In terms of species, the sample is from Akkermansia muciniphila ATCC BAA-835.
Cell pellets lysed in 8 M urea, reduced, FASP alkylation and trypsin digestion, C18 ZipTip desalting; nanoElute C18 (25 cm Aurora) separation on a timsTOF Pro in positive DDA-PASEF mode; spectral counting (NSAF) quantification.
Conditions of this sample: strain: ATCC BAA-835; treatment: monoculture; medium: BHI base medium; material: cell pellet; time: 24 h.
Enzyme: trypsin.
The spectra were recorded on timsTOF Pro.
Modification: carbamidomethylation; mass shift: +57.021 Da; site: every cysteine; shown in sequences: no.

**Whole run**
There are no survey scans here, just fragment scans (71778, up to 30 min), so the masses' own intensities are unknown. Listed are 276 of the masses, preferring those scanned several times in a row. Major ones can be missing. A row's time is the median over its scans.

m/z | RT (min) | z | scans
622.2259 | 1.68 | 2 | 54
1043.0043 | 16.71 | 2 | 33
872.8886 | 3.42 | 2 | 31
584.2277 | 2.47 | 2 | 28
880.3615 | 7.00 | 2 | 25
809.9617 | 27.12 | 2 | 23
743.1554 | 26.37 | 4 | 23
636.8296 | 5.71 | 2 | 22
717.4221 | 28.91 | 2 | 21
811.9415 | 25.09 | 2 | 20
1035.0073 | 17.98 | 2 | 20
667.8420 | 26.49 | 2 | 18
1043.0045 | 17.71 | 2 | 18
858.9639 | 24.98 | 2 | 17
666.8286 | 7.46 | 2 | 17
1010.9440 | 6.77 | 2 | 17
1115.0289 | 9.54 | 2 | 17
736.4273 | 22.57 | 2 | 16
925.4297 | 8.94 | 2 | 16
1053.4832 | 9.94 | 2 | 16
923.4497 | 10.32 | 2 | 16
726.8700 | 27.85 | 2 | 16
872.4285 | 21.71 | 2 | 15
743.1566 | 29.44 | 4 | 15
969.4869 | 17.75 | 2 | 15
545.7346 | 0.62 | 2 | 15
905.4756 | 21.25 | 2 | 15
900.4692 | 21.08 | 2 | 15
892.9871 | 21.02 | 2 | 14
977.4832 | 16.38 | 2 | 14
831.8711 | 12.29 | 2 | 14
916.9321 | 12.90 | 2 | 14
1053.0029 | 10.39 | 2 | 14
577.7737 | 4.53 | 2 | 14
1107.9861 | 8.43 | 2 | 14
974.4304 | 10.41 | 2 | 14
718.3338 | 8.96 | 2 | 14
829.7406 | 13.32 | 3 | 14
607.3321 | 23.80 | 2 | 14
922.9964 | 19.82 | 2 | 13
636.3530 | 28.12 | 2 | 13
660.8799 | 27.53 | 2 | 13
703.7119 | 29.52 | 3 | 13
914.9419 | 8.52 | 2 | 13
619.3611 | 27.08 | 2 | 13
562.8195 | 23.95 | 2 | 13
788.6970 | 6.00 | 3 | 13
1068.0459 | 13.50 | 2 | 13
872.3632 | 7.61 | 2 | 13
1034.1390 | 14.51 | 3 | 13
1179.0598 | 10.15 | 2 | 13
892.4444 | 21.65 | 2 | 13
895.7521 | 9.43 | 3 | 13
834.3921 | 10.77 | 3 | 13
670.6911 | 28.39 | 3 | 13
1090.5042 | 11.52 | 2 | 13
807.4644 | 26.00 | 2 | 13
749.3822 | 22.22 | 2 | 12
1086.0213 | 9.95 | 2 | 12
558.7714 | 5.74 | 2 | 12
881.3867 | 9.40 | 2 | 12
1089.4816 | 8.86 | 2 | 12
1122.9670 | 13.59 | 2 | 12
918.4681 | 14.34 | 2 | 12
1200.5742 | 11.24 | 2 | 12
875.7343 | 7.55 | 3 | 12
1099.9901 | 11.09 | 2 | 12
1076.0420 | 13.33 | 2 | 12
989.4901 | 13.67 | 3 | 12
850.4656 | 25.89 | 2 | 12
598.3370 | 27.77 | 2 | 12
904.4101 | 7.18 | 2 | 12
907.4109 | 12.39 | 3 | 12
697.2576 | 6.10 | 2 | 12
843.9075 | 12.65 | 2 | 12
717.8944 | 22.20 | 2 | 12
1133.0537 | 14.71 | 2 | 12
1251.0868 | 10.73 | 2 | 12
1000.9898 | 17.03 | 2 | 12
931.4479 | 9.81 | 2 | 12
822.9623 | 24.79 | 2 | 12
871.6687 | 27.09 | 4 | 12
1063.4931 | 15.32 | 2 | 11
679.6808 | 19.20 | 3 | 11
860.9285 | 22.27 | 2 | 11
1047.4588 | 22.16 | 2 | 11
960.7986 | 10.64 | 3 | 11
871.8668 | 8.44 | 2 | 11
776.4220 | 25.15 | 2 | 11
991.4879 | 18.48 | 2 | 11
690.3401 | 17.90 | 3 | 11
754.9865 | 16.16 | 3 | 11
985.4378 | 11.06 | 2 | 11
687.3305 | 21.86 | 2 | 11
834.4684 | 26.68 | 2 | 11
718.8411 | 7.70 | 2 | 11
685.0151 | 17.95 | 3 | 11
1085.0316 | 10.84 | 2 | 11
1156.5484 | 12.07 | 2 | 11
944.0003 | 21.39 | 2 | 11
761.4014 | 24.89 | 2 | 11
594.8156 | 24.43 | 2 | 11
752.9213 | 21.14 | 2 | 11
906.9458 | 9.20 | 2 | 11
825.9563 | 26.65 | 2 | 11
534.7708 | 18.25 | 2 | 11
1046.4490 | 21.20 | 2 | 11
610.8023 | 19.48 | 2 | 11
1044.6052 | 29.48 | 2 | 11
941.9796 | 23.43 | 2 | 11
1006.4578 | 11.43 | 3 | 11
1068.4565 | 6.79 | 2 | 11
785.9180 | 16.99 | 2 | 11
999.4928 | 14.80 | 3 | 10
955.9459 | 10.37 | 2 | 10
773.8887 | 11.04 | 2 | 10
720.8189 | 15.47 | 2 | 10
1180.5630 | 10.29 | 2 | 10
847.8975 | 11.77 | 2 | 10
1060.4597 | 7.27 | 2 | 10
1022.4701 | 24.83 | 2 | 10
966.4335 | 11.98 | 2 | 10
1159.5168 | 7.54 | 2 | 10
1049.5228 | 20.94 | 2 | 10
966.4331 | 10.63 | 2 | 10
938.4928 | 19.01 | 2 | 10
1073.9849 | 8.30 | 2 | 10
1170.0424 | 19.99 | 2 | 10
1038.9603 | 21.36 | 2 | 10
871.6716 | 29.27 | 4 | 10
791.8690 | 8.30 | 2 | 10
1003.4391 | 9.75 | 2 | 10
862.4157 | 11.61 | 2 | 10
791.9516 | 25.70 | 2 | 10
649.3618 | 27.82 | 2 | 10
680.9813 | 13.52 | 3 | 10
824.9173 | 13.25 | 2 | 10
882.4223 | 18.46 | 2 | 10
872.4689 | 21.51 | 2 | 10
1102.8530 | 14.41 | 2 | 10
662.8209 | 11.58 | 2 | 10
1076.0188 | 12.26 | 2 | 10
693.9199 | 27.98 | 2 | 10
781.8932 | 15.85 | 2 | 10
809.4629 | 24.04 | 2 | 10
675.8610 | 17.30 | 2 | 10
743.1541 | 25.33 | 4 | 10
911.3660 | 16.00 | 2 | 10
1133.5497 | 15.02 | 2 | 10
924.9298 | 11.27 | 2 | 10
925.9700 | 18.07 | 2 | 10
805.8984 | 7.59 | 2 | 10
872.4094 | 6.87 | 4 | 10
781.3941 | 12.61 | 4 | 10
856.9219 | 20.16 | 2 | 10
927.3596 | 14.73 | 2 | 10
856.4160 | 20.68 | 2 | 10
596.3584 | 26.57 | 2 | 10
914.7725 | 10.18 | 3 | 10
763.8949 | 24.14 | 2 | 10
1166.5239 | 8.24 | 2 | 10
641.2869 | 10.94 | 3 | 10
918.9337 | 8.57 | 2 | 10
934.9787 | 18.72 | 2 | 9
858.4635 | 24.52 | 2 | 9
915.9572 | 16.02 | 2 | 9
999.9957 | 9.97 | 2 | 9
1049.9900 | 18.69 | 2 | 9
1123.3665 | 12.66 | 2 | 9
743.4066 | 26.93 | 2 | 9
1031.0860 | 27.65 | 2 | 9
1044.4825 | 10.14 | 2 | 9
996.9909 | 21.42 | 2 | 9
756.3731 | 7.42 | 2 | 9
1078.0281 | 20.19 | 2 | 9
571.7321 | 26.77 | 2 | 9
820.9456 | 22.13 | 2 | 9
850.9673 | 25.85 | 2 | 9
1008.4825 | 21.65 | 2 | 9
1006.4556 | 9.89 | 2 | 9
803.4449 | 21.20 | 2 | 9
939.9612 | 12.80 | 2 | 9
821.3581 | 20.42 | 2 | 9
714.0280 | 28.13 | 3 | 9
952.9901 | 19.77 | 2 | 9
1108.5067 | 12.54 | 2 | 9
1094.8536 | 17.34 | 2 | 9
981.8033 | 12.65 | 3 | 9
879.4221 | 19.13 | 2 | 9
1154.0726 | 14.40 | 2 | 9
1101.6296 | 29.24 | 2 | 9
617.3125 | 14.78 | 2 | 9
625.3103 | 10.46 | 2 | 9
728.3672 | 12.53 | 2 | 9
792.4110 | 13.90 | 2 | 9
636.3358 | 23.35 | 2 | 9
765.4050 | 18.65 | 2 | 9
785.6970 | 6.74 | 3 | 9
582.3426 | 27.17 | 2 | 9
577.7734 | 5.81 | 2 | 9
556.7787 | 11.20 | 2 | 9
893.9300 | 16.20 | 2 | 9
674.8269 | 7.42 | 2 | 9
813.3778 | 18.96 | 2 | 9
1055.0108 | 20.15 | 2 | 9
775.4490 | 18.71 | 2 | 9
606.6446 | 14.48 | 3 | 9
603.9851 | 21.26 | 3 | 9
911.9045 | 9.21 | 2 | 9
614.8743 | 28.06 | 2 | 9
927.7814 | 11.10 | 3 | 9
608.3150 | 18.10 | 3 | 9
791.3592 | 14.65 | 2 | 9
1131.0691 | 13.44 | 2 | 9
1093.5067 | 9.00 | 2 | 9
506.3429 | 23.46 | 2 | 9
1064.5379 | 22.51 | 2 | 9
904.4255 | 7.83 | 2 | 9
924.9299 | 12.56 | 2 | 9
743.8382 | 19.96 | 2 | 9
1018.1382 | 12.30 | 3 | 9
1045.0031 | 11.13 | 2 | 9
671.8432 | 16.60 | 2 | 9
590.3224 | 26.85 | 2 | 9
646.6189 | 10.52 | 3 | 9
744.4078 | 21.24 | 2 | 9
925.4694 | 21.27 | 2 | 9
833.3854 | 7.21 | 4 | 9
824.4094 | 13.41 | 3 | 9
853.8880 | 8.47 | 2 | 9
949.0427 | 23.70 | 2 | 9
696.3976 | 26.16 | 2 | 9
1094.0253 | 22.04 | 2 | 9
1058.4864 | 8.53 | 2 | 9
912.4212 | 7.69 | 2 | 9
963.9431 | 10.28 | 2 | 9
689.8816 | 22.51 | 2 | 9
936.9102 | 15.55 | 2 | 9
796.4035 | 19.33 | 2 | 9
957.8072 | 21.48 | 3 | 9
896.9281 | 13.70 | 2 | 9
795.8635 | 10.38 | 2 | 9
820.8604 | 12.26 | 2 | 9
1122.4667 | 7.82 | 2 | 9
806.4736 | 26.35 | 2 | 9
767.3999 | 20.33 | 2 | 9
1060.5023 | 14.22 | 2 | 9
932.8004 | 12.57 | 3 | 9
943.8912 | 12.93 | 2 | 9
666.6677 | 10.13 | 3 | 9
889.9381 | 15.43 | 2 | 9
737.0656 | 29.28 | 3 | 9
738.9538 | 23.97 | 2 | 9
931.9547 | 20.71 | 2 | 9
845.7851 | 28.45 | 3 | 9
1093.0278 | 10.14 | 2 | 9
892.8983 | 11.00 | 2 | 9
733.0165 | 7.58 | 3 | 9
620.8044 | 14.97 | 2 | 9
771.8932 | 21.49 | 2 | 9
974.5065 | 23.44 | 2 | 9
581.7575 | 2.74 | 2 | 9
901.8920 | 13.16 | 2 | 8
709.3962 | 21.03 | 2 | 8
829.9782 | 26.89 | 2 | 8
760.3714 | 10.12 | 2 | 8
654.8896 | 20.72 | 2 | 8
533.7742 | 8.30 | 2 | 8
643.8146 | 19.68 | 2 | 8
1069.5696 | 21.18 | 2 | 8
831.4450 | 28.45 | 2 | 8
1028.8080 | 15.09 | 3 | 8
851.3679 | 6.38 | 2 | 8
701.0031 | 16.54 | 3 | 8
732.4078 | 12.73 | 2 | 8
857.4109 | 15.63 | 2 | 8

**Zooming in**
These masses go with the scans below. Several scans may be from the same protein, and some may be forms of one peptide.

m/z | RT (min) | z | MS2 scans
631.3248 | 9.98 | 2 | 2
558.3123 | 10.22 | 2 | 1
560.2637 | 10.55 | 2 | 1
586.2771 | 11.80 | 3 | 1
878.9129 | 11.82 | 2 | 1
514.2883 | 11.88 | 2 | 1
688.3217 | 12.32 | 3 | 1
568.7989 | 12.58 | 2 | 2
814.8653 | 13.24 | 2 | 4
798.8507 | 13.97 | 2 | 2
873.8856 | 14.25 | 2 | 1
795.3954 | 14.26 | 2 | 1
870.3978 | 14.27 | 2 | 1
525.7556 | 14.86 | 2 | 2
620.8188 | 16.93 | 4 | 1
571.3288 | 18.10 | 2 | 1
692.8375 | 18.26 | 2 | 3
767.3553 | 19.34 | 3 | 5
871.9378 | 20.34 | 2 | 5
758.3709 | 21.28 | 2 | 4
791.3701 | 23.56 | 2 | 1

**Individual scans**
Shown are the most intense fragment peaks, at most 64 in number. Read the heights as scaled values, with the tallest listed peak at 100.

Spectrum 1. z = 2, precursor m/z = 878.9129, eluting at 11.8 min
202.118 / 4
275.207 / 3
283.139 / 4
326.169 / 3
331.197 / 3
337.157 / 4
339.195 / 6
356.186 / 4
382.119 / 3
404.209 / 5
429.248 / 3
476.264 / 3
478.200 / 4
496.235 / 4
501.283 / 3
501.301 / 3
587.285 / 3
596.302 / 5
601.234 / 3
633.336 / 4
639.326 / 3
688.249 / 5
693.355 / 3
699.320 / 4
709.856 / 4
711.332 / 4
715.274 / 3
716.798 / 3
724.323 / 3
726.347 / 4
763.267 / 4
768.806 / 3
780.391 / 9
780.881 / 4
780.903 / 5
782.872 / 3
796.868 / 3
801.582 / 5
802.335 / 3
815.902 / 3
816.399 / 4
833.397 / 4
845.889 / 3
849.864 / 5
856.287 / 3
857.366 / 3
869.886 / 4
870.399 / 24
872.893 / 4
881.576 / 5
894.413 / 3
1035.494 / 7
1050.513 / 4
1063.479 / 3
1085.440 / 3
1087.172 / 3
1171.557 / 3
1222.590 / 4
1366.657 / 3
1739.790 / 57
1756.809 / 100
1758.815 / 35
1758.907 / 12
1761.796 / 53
Likeliest peptide: QTVQECAFYEPEKK
Estimated confidence: 60%
Protein: Phosphatidylglycerol--prolipoprotein diacylglyceryl transferase (lgt, B2UR45), if the peptide is right
Fragment annotation: a2 at 202.12; y2 at 275.21; y4 at 501.30; b13-H2O 2+ at 796.87; precursor-NH3 2+ at 870.40; y9 at 1171.56

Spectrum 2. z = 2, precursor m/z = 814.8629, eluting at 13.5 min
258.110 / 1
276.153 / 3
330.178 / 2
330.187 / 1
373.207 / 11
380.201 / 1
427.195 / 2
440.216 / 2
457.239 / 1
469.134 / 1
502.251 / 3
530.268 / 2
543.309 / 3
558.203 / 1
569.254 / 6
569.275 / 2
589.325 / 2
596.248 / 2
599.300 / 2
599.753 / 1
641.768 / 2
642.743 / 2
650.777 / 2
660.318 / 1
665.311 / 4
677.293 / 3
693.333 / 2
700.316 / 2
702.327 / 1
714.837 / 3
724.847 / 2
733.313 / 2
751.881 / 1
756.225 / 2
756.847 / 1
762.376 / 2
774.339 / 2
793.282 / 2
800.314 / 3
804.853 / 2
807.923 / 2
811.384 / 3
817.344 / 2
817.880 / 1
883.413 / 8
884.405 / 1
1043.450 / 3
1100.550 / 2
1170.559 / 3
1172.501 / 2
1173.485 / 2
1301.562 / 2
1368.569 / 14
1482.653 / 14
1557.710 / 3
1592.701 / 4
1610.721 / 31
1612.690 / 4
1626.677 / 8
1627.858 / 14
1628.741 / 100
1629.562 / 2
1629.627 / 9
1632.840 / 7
Likeliest peptide: QTVQECAFYEPEK
Estimated confidence: 99%
Protein: Phosphatidylglycerol--prolipoprotein diacylglyceryl transferase (lgt, B2UR45)
Fragment annotation: y2 at 276.15; y3 at 373.21; b4-NH3 at 440.22; b4 at 457.24; y4 at 502.25; b5-NH3 at 569.25; y10-H2O 2+ at 641.77; y10 2+ at 650.78; y5 at 665.31; y11 2+ at 700.32; b7-NH3 at 800.31; b7 at 817.34; y7 at 883.41; y8 at 1043.45; y9 at 1172.50; y12-H2O at 1482.65

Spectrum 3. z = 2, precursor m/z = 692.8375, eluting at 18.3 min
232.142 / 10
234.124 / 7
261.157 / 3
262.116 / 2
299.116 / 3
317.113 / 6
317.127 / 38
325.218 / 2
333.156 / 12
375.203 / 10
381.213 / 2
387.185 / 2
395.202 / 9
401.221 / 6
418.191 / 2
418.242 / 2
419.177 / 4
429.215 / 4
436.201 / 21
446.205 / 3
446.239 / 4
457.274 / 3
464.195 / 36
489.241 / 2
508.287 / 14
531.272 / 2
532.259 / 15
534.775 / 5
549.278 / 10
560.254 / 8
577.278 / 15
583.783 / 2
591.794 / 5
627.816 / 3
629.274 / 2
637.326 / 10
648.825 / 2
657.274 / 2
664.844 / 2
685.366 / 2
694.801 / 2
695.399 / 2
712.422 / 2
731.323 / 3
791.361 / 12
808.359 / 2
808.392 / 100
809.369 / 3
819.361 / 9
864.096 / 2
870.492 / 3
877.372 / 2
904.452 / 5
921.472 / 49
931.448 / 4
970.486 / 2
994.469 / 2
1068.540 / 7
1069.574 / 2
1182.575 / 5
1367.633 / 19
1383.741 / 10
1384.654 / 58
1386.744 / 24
Likeliest peptide: MANFINGELYGR
Estimated confidence: 99%
Protein: Phosphatidylglycerol--prolipoprotein diacylglyceryl transferase (lgt, B2UR45)
Fragment annotation: y2 at 232.14; internal-NF-CO at 234.12; internal-FI at 261.16; internal-NF at 262.12; b3-H2O at 299.12; b3 at 317.13; internal-ANF at 333.16; internal-NFI at 375.20; y3 at 395.20; a4 at 436.20; internal-ANFI at 446.24; b4 at 464.20; internal-NFIN at 489.24; y4 at 508.29; y9 2+ at 534.78; b5-NH3 at 560.25; b5 at 577.28; y10 2+ at 591.79; y5 at 637.33; b7-NH3 at 731.32; y7-NH3 at 791.36; y7 at 808.39; b8 at 877.37; y8-NH3 at 904.45; y8 at 921.47; y9 at 1068.54; y10 at 1182.58; precursor at 1384.65

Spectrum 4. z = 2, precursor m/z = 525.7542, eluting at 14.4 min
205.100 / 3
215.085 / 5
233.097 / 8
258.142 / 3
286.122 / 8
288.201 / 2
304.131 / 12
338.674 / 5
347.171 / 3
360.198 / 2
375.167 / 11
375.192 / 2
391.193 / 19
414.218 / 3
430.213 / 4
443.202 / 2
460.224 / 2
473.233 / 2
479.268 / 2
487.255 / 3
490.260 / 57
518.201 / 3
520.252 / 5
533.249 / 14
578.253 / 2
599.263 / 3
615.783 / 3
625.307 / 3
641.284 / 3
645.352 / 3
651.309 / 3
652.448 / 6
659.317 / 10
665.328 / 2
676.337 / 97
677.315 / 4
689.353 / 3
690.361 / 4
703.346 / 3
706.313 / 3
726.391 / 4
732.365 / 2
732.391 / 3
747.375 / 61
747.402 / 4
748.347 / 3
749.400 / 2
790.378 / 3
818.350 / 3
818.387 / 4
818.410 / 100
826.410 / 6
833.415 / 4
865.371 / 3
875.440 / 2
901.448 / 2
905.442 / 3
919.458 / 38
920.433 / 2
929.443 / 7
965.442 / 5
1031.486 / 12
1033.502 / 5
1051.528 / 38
Likeliest peptide: MTAAWVTDR
Estimated confidence: 99%
Protein: Phosphatidylglycerol--prolipoprotein diacylglyceryl transferase (lgt, B2UR45)
Fragment annotation: a2 at 205.10; b2-H2O at 215.09; b2 at 233.10; b3-H2O at 286.12; b3 at 304.13; y5 2+ at 338.67; a4 at 347.17; b4 at 375.17; y3 at 391.19; y4-NH3 at 473.23; y4 at 490.26; y5-NH3 at 659.32; y5 at 676.34; y6 at 747.38; y7 at 818.41; y8-H2O at 901.45; y8 at 919.46

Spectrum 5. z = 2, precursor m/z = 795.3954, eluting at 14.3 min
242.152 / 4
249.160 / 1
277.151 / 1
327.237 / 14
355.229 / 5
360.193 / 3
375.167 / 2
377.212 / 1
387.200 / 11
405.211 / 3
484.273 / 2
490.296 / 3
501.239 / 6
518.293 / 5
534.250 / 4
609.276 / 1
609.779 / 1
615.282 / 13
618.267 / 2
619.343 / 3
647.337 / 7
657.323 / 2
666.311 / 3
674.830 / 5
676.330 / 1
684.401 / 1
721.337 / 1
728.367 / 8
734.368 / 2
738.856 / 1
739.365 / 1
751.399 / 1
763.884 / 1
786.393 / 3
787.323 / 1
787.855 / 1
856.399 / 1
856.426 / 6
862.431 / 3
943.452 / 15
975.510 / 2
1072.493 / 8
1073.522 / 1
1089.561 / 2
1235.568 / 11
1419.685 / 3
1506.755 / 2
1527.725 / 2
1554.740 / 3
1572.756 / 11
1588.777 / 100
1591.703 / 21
Likeliest peptide: IGAIYESQLNNPDR
Estimated confidence: 99%
Protein: Tetratricopeptide repeat protein (Amuc_1744, B2UMK6)
Fragment annotation: b3 at 242.15; a4 at 327.24; b4 at 355.23; y3 at 387.20; internal-GAIY at 405.21; y4 at 501.24; b5 at 518.29; y10-H2O 2+ at 609.28; y10-NH3 2+ at 609.78; y5 at 615.28; a6 at 619.34; b6 at 647.34; y11-NH3 2+ at 666.31; y11 2+ at 674.83; y6 at 728.37; b7 at 734.37; y13 2+ at 738.86; precursor-H2O 2+ at 786.39; y7 at 856.43; b8 at 862.43; y8 at 943.45; b9 at 975.51; y9 at 1072.49; b10 at 1089.56; y10 at 1235.57; y12 at 1419.69

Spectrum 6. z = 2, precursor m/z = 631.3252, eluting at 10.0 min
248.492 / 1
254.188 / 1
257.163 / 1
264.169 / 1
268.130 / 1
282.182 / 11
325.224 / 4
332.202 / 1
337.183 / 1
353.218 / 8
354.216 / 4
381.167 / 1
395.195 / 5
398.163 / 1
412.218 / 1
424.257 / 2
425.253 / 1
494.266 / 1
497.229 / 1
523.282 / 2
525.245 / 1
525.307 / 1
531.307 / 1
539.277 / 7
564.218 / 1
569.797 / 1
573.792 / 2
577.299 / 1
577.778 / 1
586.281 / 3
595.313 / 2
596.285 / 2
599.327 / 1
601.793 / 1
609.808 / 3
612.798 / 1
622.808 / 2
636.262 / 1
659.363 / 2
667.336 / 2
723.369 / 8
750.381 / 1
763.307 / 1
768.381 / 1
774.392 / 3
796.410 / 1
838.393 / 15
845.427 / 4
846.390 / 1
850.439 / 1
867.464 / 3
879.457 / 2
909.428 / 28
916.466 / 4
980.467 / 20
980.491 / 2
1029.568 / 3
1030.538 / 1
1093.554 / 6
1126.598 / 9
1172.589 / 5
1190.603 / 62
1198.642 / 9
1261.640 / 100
Likeliest peptide: no peptide assigned

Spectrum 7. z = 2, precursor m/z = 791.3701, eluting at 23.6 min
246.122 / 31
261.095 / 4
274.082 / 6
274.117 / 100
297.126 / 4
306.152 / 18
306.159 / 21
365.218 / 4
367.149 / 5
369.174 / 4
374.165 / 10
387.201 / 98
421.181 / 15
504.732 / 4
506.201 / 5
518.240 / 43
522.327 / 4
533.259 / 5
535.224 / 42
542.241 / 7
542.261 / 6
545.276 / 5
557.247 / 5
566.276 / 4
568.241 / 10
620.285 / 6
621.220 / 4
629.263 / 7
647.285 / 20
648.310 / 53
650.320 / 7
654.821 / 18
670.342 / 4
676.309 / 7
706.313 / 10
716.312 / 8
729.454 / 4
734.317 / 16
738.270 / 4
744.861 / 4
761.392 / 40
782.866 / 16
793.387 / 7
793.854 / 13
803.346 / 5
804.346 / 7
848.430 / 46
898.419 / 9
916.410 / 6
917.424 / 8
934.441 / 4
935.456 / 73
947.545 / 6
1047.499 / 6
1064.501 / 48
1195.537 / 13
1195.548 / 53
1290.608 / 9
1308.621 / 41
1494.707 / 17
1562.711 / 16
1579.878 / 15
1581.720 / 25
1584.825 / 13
Likeliest peptide: SWLMESSLLNDMR
Estimated confidence: 99%
Protein: Tetratricopeptide repeat protein (Amuc_1744, B2UMK6)
Fragment annotation: a2 at 246.12; b2 at 274.12; y2 at 306.16; b3 at 387.20; y3 at 421.18; b4 at 518.24; y4 at 535.22; b5-H2O at 629.26; b5 at 647.29; y5 at 648.31; y11 2+ at 654.82; b6-H2O at 716.31; b6 at 734.32; y6 at 761.39; precursor-NH3 2+ at 782.87; b7-H2O at 803.35; y7 at 848.43; b8-H2O at 916.41; b8 at 934.44; y8 at 935.46; b9 at 1047.50; y9 at 1064.50; y10 at 1195.55; y11-H2O at 1290.61; y11 at 1308.62; y12 at 1494.71

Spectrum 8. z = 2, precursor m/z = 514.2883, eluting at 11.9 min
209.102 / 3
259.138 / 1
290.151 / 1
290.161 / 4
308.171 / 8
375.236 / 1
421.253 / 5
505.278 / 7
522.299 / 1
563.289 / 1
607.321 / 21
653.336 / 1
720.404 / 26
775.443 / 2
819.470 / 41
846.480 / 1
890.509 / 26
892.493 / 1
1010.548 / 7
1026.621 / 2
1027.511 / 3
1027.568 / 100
Likeliest peptide: HAVITMVTR
Estimated confidence: 99%
Protein: Lipoyl synthase (lipA, B2UR33)
Fragment annotation: b2 at 209.10; y2-NH3 at 259.14; b3-H2O at 290.16; b3 at 308.17; y3 at 375.24; b4 at 421.25; precursor-H2O 2+ at 505.28; b5 at 522.30; y5 at 607.32; b6 at 653.34; y6 at 720.40; y7 at 819.47; y8 at 890.51; precursor at 1027.57

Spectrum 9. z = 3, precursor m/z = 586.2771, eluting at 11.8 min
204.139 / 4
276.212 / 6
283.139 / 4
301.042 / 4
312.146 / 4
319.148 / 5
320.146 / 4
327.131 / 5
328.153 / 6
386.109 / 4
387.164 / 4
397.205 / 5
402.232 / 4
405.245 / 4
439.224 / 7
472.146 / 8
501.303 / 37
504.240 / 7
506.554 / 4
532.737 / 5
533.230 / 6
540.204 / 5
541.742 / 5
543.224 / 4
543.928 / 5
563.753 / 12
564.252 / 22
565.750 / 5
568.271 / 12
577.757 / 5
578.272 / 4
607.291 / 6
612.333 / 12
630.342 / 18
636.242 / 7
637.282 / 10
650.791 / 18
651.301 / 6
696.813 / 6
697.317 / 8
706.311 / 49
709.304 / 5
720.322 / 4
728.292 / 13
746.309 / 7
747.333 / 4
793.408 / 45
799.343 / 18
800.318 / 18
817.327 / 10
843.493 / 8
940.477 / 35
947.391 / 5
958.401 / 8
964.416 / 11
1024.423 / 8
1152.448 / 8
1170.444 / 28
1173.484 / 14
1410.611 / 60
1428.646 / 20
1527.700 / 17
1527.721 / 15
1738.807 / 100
Against scan 2, this peptide measures about 128.10 Da heavier. Shifted by that mass: scan 2's y3 to 501.30 (y4 here), y4 to 630.34 (y5 here), y5 to 793.41 (y6 here).
Likeliest peptide: QTVQECAFYEPEKK
Estimated confidence: 99%
Protein: Phosphatidylglycerol--prolipoprotein diacylglyceryl transferase (lgt, B2UR45)
Fragment annotation: y6 2+ at 397.21; b4-H2O at 439.22; y4 at 501.30; b5-H2O at 568.27; y9-NH3 2+ at 577.76; y5-H2O at 612.33; y5 at 630.34; y10 2+ at 650.79; y11-NH3 2+ at 706.31; b6-H2O at 728.29; b6 at 746.31; y6 at 793.41; b7-H2O at 799.34; b7-NH3 at 800.32; y7 at 940.48; b8-NH3 at 947.39; b8 at 964.42; y11-H2O at 1410.61; y11 at 1428.65; y12 at 1527.72

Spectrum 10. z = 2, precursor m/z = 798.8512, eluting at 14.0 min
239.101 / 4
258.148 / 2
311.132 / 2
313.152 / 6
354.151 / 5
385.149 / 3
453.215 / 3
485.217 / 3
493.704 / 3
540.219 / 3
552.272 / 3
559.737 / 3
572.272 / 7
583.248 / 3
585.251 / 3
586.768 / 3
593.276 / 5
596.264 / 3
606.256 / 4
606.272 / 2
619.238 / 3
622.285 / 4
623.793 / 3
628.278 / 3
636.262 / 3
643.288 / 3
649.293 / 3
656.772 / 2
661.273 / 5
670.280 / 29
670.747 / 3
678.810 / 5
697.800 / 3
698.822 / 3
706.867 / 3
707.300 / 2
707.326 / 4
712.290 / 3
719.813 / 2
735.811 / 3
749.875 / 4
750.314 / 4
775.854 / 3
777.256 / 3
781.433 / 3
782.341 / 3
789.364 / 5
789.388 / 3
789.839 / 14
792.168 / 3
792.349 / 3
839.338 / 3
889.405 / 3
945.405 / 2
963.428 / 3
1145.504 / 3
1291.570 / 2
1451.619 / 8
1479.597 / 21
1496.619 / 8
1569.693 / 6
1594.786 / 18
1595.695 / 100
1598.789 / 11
Likeliest peptide: not identified

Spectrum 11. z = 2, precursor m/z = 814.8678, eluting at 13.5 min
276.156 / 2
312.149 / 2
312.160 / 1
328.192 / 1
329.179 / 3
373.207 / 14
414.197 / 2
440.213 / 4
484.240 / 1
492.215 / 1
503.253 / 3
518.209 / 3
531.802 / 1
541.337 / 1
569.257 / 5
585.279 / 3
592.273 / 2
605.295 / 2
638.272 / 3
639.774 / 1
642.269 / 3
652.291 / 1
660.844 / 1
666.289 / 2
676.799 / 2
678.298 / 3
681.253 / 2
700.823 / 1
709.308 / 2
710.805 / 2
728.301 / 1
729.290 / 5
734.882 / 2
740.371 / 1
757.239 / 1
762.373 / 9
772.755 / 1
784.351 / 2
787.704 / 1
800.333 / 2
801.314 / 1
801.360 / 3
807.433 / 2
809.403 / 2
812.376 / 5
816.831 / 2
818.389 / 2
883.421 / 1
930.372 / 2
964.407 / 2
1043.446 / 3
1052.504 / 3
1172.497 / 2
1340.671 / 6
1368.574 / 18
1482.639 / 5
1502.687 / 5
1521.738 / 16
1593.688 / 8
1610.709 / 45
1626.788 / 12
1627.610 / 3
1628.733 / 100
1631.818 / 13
Same precursor as scan 2 and at about the same time. Shared peaks include scan 2's y2, y3, y7, y8 and y9.
Likeliest peptide: QTVQECAFYEPEK
Estimated confidence: 99%
Protein: Phosphatidylglycerol--prolipoprotein diacylglyceryl transferase (lgt, B2UR45)
Fragment annotation: y2 at 276.16; b3-NH3 at 312.16; b3 at 329.18; y3 at 373.21; b4-NH3 at 440.21; y4-H2O at 484.24; b5-NH3 at 569.26; y10-NH3 2+ at 642.27; b6-H2O at 728.30; b6-NH3 at 729.29; b7-NH3 at 800.33; y6 at 812.38; y7 at 883.42; b8 at 964.41; y8 at 1043.45; y9 at 1172.50; b12 at 1482.64

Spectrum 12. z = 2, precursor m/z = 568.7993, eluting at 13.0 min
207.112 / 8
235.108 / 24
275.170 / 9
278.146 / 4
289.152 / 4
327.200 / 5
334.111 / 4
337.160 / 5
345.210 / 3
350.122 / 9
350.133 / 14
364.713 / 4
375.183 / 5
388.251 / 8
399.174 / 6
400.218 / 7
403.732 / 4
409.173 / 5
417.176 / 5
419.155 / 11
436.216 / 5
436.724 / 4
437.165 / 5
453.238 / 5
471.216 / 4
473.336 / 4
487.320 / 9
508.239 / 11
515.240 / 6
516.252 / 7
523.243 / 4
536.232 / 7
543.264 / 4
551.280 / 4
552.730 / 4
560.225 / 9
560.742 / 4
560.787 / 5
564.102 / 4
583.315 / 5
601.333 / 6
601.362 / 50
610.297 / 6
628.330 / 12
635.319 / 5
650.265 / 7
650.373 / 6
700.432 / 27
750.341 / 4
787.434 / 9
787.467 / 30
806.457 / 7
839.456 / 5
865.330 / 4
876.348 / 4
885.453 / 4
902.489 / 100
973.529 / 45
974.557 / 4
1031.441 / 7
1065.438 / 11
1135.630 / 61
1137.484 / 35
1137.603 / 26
Likeliest peptide: YADSVNVLQK
Estimated confidence: 99%
Protein: Tetratricopeptide repeat protein (Amuc_1744, B2UMK6)
Fragment annotation: a2 at 207.11; b2 at 235.11; y2 at 275.17; internal-NVL at 327.20; b3 at 350.13; y3 at 388.25; internal-SVNV at 400.22; b4-H2O at 419.16; b4 at 437.17; y4 at 487.32; a5 at 508.24; b5 at 536.23; y5 at 601.36; y6 at 700.43; y7 at 787.47; y8 at 902.49; y9 at 973.53

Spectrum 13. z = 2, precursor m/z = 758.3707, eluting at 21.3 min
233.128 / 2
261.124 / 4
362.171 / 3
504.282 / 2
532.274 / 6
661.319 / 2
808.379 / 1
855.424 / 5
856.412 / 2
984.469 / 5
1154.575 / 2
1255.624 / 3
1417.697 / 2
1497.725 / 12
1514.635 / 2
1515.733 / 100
Likeliest peptide: M[+15.9949]LTMYSSMAVLPR
Estimated confidence: 45%
Protein: Uncharacterized protein (AMLFYP55_01164, A0A6N2UXK2), if the peptide is right
Fragment annotation: a2 at 233.13; b2 at 261.12; b3 at 362.17; y10 at 1154.58; y11 at 1255.62; precursor at 1515.73

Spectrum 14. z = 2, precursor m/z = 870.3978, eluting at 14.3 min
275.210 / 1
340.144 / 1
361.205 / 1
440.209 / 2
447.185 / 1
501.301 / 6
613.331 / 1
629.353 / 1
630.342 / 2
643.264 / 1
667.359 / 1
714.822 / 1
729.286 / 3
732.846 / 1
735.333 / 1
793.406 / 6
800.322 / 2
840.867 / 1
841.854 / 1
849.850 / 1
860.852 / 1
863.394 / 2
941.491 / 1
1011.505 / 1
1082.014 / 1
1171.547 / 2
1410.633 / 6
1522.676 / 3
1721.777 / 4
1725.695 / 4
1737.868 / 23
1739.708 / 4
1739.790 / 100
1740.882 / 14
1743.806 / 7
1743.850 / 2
Compared with scan 9, this peptide measures about 17.03 Da lighter. Recurring here: that scan's y4, y5 and y6. Shifted by that mass: that scan's b6 to 729.29.
Likeliest peptide: [-17.0265]-QTVQECAFYEPEKK
Estimated confidence: 99%
Protein: Phosphatidylglycerol--prolipoprotein diacylglyceryl transferase (lgt, B2UR45)
Fragment annotation: y2 at 275.21; b4 at 440.21; y4 at 501.30; y5 at 630.34; y11 2+ at 714.82; b6 at 729.29; y6 at 793.41; b7 at 800.32; y8 at 1011.51; y9 at 1171.55; y11-H2O at 1410.63; precursor at 1739.79

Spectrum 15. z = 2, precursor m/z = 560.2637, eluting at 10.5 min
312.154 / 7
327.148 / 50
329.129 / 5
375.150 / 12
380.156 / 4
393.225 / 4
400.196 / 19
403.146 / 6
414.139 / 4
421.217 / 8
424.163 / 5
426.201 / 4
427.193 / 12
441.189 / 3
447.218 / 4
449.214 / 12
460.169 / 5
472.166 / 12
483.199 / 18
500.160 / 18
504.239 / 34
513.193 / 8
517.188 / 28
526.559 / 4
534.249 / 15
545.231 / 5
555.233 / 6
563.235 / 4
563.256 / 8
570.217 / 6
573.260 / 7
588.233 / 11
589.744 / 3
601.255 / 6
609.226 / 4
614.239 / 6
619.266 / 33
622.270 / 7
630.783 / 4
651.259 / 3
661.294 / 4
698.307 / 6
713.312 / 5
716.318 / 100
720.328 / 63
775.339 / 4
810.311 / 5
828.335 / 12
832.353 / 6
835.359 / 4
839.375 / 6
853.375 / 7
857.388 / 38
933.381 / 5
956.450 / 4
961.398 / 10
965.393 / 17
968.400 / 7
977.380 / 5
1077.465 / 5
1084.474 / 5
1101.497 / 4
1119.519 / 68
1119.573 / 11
Likeliest peptide: YVHPDDFAR
Estimated confidence: 98%
Protein: Lipoyl synthase (lipA, B2UR33)
Fragment annotation: y3 at 393.23; b3 at 400.20; y6 at 720.33; y7-H2O at 839.38; y7 at 857.39; y8 at 956.45; precursor at 1119.52

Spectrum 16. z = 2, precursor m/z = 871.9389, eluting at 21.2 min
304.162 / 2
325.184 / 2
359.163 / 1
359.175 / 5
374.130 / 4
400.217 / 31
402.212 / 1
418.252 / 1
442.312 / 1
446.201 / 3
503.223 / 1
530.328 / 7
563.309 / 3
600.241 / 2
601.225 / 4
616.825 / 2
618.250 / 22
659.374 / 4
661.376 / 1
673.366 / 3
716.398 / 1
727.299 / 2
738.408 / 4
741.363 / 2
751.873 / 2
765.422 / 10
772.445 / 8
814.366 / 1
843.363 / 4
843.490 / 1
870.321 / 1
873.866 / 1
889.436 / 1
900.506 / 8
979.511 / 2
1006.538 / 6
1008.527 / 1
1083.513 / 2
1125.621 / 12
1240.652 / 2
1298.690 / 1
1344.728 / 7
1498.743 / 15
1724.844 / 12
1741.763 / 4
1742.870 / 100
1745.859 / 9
Likeliest peptide: MLNSGDPQGALELLER
Estimated confidence: 99%
Protein: Tetratricopeptide repeat protein (Amuc_1744, B2UMK6)
Fragment annotation: y2 at 304.16; b3 at 359.18; internal-NSGD at 374.13; y3-NH3 at 400.22; b4 at 446.20; b5 at 503.22; y4 at 530.33; y10 2+ at 563.31; b6-H2O at 600.24; b6-NH3 at 601.23; b6 at 618.25; y5 at 659.37; y14-NH3 2+ at 741.36; y6 at 772.45; b8 at 843.36; y7 at 843.49; y8 at 900.51; y10 at 1125.62; y11 at 1240.65; y14 at 1498.74; precursor at 1742.87

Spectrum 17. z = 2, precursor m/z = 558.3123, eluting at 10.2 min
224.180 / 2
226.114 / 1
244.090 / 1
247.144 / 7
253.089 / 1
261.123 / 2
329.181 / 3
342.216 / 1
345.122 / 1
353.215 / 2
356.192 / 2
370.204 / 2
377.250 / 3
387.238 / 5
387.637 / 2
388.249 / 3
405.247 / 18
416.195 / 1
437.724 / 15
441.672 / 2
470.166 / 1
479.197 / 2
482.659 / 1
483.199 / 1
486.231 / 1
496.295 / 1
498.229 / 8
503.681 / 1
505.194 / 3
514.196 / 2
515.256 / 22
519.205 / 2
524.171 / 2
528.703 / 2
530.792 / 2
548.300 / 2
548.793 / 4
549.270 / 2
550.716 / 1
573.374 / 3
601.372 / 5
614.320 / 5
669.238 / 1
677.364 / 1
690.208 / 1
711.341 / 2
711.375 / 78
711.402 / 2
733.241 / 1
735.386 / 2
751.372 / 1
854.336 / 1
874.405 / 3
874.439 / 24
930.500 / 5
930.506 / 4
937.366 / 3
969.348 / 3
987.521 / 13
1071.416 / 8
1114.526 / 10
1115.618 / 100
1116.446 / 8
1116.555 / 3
Likeliest peptide: KLYPVPQDR
Estimated confidence: 99%
Protein: Phosphatidylglycerol--prolipoprotein diacylglyceryl transferase (lgt, B2UR45)
Fragment annotation: internal-QD at 244.09; internal-YP at 261.12; y6 2+ at 356.19; a3 at 377.25; b3-H2O at 387.24; b3 at 405.25; y7 2+ at 437.72; y4-NH3 at 498.23; y4 at 515.26; a5 at 573.37; b5 at 601.37; y5 at 614.32; y6 at 711.38; y7 at 874.44; y8 at 987.52; precursor at 1115.62

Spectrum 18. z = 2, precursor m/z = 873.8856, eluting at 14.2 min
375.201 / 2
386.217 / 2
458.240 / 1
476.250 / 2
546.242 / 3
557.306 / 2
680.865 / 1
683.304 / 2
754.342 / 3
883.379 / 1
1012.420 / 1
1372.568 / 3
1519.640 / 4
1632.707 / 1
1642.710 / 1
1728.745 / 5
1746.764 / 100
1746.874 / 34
Likeliest peptide: NLFTVCEEAHCPNR
Estimated confidence: 99%
Protein: Lipoyl synthase (lipA, B2UR33)
Fragment annotation: b3 at 375.20; y3 at 386.22; b4-H2O at 458.24; b4 at 476.25; y4 at 546.24; b5-H2O at 557.31; y5 at 683.30; y6 at 754.34; y7 at 883.38; y8 at 1012.42; y11 at 1372.57; y12 at 1519.64; y13 at 1632.71; precursor at 1746.76

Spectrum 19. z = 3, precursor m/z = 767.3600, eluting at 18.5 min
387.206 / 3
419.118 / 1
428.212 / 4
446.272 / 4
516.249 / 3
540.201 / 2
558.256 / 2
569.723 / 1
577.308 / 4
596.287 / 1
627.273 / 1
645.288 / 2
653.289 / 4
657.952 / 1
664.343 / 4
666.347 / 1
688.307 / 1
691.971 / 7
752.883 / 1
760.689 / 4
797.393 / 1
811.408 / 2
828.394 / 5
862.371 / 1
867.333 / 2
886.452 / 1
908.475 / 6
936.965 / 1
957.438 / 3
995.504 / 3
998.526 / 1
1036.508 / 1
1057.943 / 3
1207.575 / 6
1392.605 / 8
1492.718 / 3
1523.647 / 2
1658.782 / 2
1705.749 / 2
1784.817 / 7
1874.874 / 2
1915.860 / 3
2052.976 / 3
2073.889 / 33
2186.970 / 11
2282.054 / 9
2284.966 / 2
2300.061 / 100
Likeliest peptide: IICEEYREPDSPFSMGLTR
Estimated confidence: 99%
Protein: Phosphatidylglycerol--prolipoprotein diacylglyceryl transferase (lgt, B2UR45)
Fragment annotation: b3 at 387.21; y4 at 446.27; b4 at 516.25; y5 at 577.31; b5-H2O at 627.27; b5 at 645.29; b10 2+ at 653.29; y6 at 664.34; y17 3+ at 691.97; y7 at 811.41; y14 2+ at 828.39; b14 2+ at 862.37; y8 at 908.48; y16 2+ at 957.44; y9 at 995.50; y11 at 1207.58; b11 at 1392.61; y13 at 1492.72; b14-H2O at 1705.75; y15 at 1784.82; y17 at 2073.89; y18 at 2186.97; precursor at 2300.06

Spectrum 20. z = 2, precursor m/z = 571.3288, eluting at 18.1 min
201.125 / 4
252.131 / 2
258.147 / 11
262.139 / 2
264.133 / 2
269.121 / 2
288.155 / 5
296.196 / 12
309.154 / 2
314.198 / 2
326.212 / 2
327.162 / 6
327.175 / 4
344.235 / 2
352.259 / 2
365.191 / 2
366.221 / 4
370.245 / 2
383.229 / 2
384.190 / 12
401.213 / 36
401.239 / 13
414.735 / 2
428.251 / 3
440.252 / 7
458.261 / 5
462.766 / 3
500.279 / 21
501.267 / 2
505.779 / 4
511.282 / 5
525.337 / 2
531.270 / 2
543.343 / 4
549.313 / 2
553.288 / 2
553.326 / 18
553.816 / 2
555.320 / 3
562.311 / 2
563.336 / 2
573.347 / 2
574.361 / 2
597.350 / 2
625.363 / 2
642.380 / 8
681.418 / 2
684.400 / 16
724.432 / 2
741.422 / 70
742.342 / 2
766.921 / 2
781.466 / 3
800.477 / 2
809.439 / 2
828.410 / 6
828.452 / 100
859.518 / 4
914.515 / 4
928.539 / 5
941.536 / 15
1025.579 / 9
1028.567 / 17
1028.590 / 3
Likeliest peptide: LSLSGIAVPER
Estimated confidence: 99%
Protein: Phosphatidylglycerol--prolipoprotein diacylglyceryl transferase (lgt, B2UR45)
Fragment annotation: b2 at 201.13; internal-SLS at 288.16; b3-H2O at 296.20; b4-H2O at 383.23; y3-NH3 at 384.19; y3 at 401.21; b4 at 401.24; y8 2+ at 414.74; b5-H2O at 440.25; b5 at 458.26; y4 at 500.28; y10-H2O 2+ at 505.78; b6-H2O at 553.33; b7 at 642.38; y6 at 684.40; y7 at 741.42; y8 at 828.45; y9 at 941.54; y10 at 1028.57

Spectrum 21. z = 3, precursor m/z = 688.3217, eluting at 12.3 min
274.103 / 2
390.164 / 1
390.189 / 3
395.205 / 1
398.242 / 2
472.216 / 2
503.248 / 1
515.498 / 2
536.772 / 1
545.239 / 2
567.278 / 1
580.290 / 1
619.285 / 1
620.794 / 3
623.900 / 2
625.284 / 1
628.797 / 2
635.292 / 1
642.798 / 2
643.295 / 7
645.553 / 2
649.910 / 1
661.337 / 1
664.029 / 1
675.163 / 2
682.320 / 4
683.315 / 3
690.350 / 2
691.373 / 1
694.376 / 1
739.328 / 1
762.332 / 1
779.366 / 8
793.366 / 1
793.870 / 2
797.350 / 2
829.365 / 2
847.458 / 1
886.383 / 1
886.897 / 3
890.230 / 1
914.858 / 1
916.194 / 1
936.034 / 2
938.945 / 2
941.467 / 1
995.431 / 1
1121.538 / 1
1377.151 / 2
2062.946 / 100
Likeliest peptide: KYWEEAADKYPDTAYGR
Estimated confidence: 90%
Protein: Tetratricopeptide repeat protein (Amuc_1744, B2UMK6)
Fragment annotation: y7 2+ at 390.19; y3 at 395.21; y5 at 567.28; y11 2+ at 628.80; b10 2+ at 642.80; y6 at 682.32; y7-NH3 at 762.33; y7 at 779.37; y14 2+ at 793.37; y14 2+ isotope at 793.87; y15 2+ at 886.38; b9 at 1121.54; precursor at 2062.95

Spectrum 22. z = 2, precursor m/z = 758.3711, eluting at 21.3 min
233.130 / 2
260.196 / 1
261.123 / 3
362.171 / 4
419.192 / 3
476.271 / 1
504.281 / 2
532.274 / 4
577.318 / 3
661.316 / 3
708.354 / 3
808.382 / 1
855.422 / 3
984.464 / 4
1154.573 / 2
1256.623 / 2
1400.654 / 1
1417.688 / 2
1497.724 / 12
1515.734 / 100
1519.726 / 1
Likeliest peptide: M[+15.9949]LTMYSSMAVLPR
Estimated confidence: 25%
Protein: Uncharacterized protein (AMLFYP55_01164, A0A6N2UXK2), if the peptide is right
Fragment annotation: a2 at 233.13; b2 at 261.12; b3 at 362.17; y10 at 1154.57; precursor at 1515.73

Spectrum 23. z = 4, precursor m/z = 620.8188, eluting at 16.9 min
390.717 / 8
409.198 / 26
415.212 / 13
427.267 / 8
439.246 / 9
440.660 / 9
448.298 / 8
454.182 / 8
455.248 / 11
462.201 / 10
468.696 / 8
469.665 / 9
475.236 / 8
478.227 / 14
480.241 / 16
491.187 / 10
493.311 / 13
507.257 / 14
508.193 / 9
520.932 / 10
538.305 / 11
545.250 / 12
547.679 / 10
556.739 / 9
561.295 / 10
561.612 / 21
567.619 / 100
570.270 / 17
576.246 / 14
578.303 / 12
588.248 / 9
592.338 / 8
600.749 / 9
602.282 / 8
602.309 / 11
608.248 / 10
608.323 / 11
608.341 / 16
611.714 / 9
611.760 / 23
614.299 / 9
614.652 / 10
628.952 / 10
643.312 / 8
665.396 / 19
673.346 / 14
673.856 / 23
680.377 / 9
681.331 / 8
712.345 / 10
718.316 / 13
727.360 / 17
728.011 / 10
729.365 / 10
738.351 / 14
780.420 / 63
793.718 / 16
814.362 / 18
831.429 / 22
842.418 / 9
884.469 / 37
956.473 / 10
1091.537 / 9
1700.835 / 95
Likeliest peptide: TAKPGPLDPEEPQHVAEAVVHMK
Estimated confidence: 90%
Protein: Lipoyl synthase (lipA, B2UR33)
Fragment annotation: b8 2+ at 390.72; y3 at 415.21; b9 2+ at 439.25; internal-PGPLD at 480.24; y15 3+ at 567.62; b7 at 665.40; y12 2+ at 673.35; internal-PEEPQH at 718.32; y20 3+ at 727.36; y13-NH3 2+ at 729.37; b8 at 780.42; y15-NH3 2+ at 842.42; y8 at 884.47; y17-NH3 2+ at 956.47; y15 at 1700.84

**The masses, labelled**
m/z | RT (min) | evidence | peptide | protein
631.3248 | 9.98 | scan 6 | unassigned | -
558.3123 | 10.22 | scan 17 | KLYPVPQDR | lgt
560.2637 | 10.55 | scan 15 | YVHPDDFAR | lipA
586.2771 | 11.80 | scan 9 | QTVQECAFYEPEKK | lgt
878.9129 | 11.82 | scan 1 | QTVQECAFYEPEKK (uncertain) | lgt, if the peptide is right
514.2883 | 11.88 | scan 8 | HAVITMVTR | lipA
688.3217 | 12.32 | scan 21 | KYWEEAADKYPDTAYGR | Tetratricopeptide repeat protein (B2UMK6)
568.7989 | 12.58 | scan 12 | YADSVNVLQK | Tetratricopeptide repeat protein (B2UMK6)
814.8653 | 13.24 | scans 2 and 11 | QTVQECAFYEPEK | lgt
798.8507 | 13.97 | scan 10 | unassigned | -
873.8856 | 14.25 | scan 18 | NLFTVCEEAHCPNR | lipA
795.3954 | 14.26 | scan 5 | IGAIYESQLNNPDR | Tetratricopeptide repeat protein (B2UMK6)
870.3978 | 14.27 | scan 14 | [-17.0265]-QTVQECAFYEPEKK | lgt
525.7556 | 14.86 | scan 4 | MTAAWVTDR | lgt
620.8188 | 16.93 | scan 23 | TAKPGPLDPEEPQHVAEAVVHMK | lipA
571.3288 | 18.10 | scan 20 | LSLSGIAVPER | lgt
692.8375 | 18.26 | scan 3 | MANFINGELYGR | lgt
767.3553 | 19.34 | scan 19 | IICEEYREPDSPFSMGLTR | lgt
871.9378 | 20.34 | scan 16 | MLNSGDPQGALELLER | Tetratricopeptide repeat protein (B2UMK6)
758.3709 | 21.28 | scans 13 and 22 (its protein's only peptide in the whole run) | M[+15.9949]LTMYSSMAVLPR (only a guess) | Uncharacterized protein (A0A6N2UXK2), if the peptide is right (rests on one peptide)
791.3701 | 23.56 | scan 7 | SWLMESSLLNDMR | Tetratricopeptide repeat protein (B2UMK6)

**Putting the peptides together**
- Scans 2, 3, 4, 9, 11, 14, 17, 19 and 20: 7 peptides of Phosphatidylglycerol--prolipoprotein diacylglyceryl transferase (lgt, B2UR45). These scans cover residues 48-56, 150-161, 201-220, 287-305 and 329-342 of its 352 residues. Scan 1 may belong here too.
- Scans 5, 7, 12, 16 and 21: 5 peptides of Tetratricopeptide repeat protein (Amuc_1744, B2UMK6). These scans cover residues 90-105, 116-128, 130-139, 158-171 and 174-190 of its 198 residues.
- Scans 8, 15, 18 and 23: 4 peptides of Lipoyl synthase (lipA, B2UR33). These scans cover residues 41-54, 83-105, 108-116 and 256-264 of its 312 residues.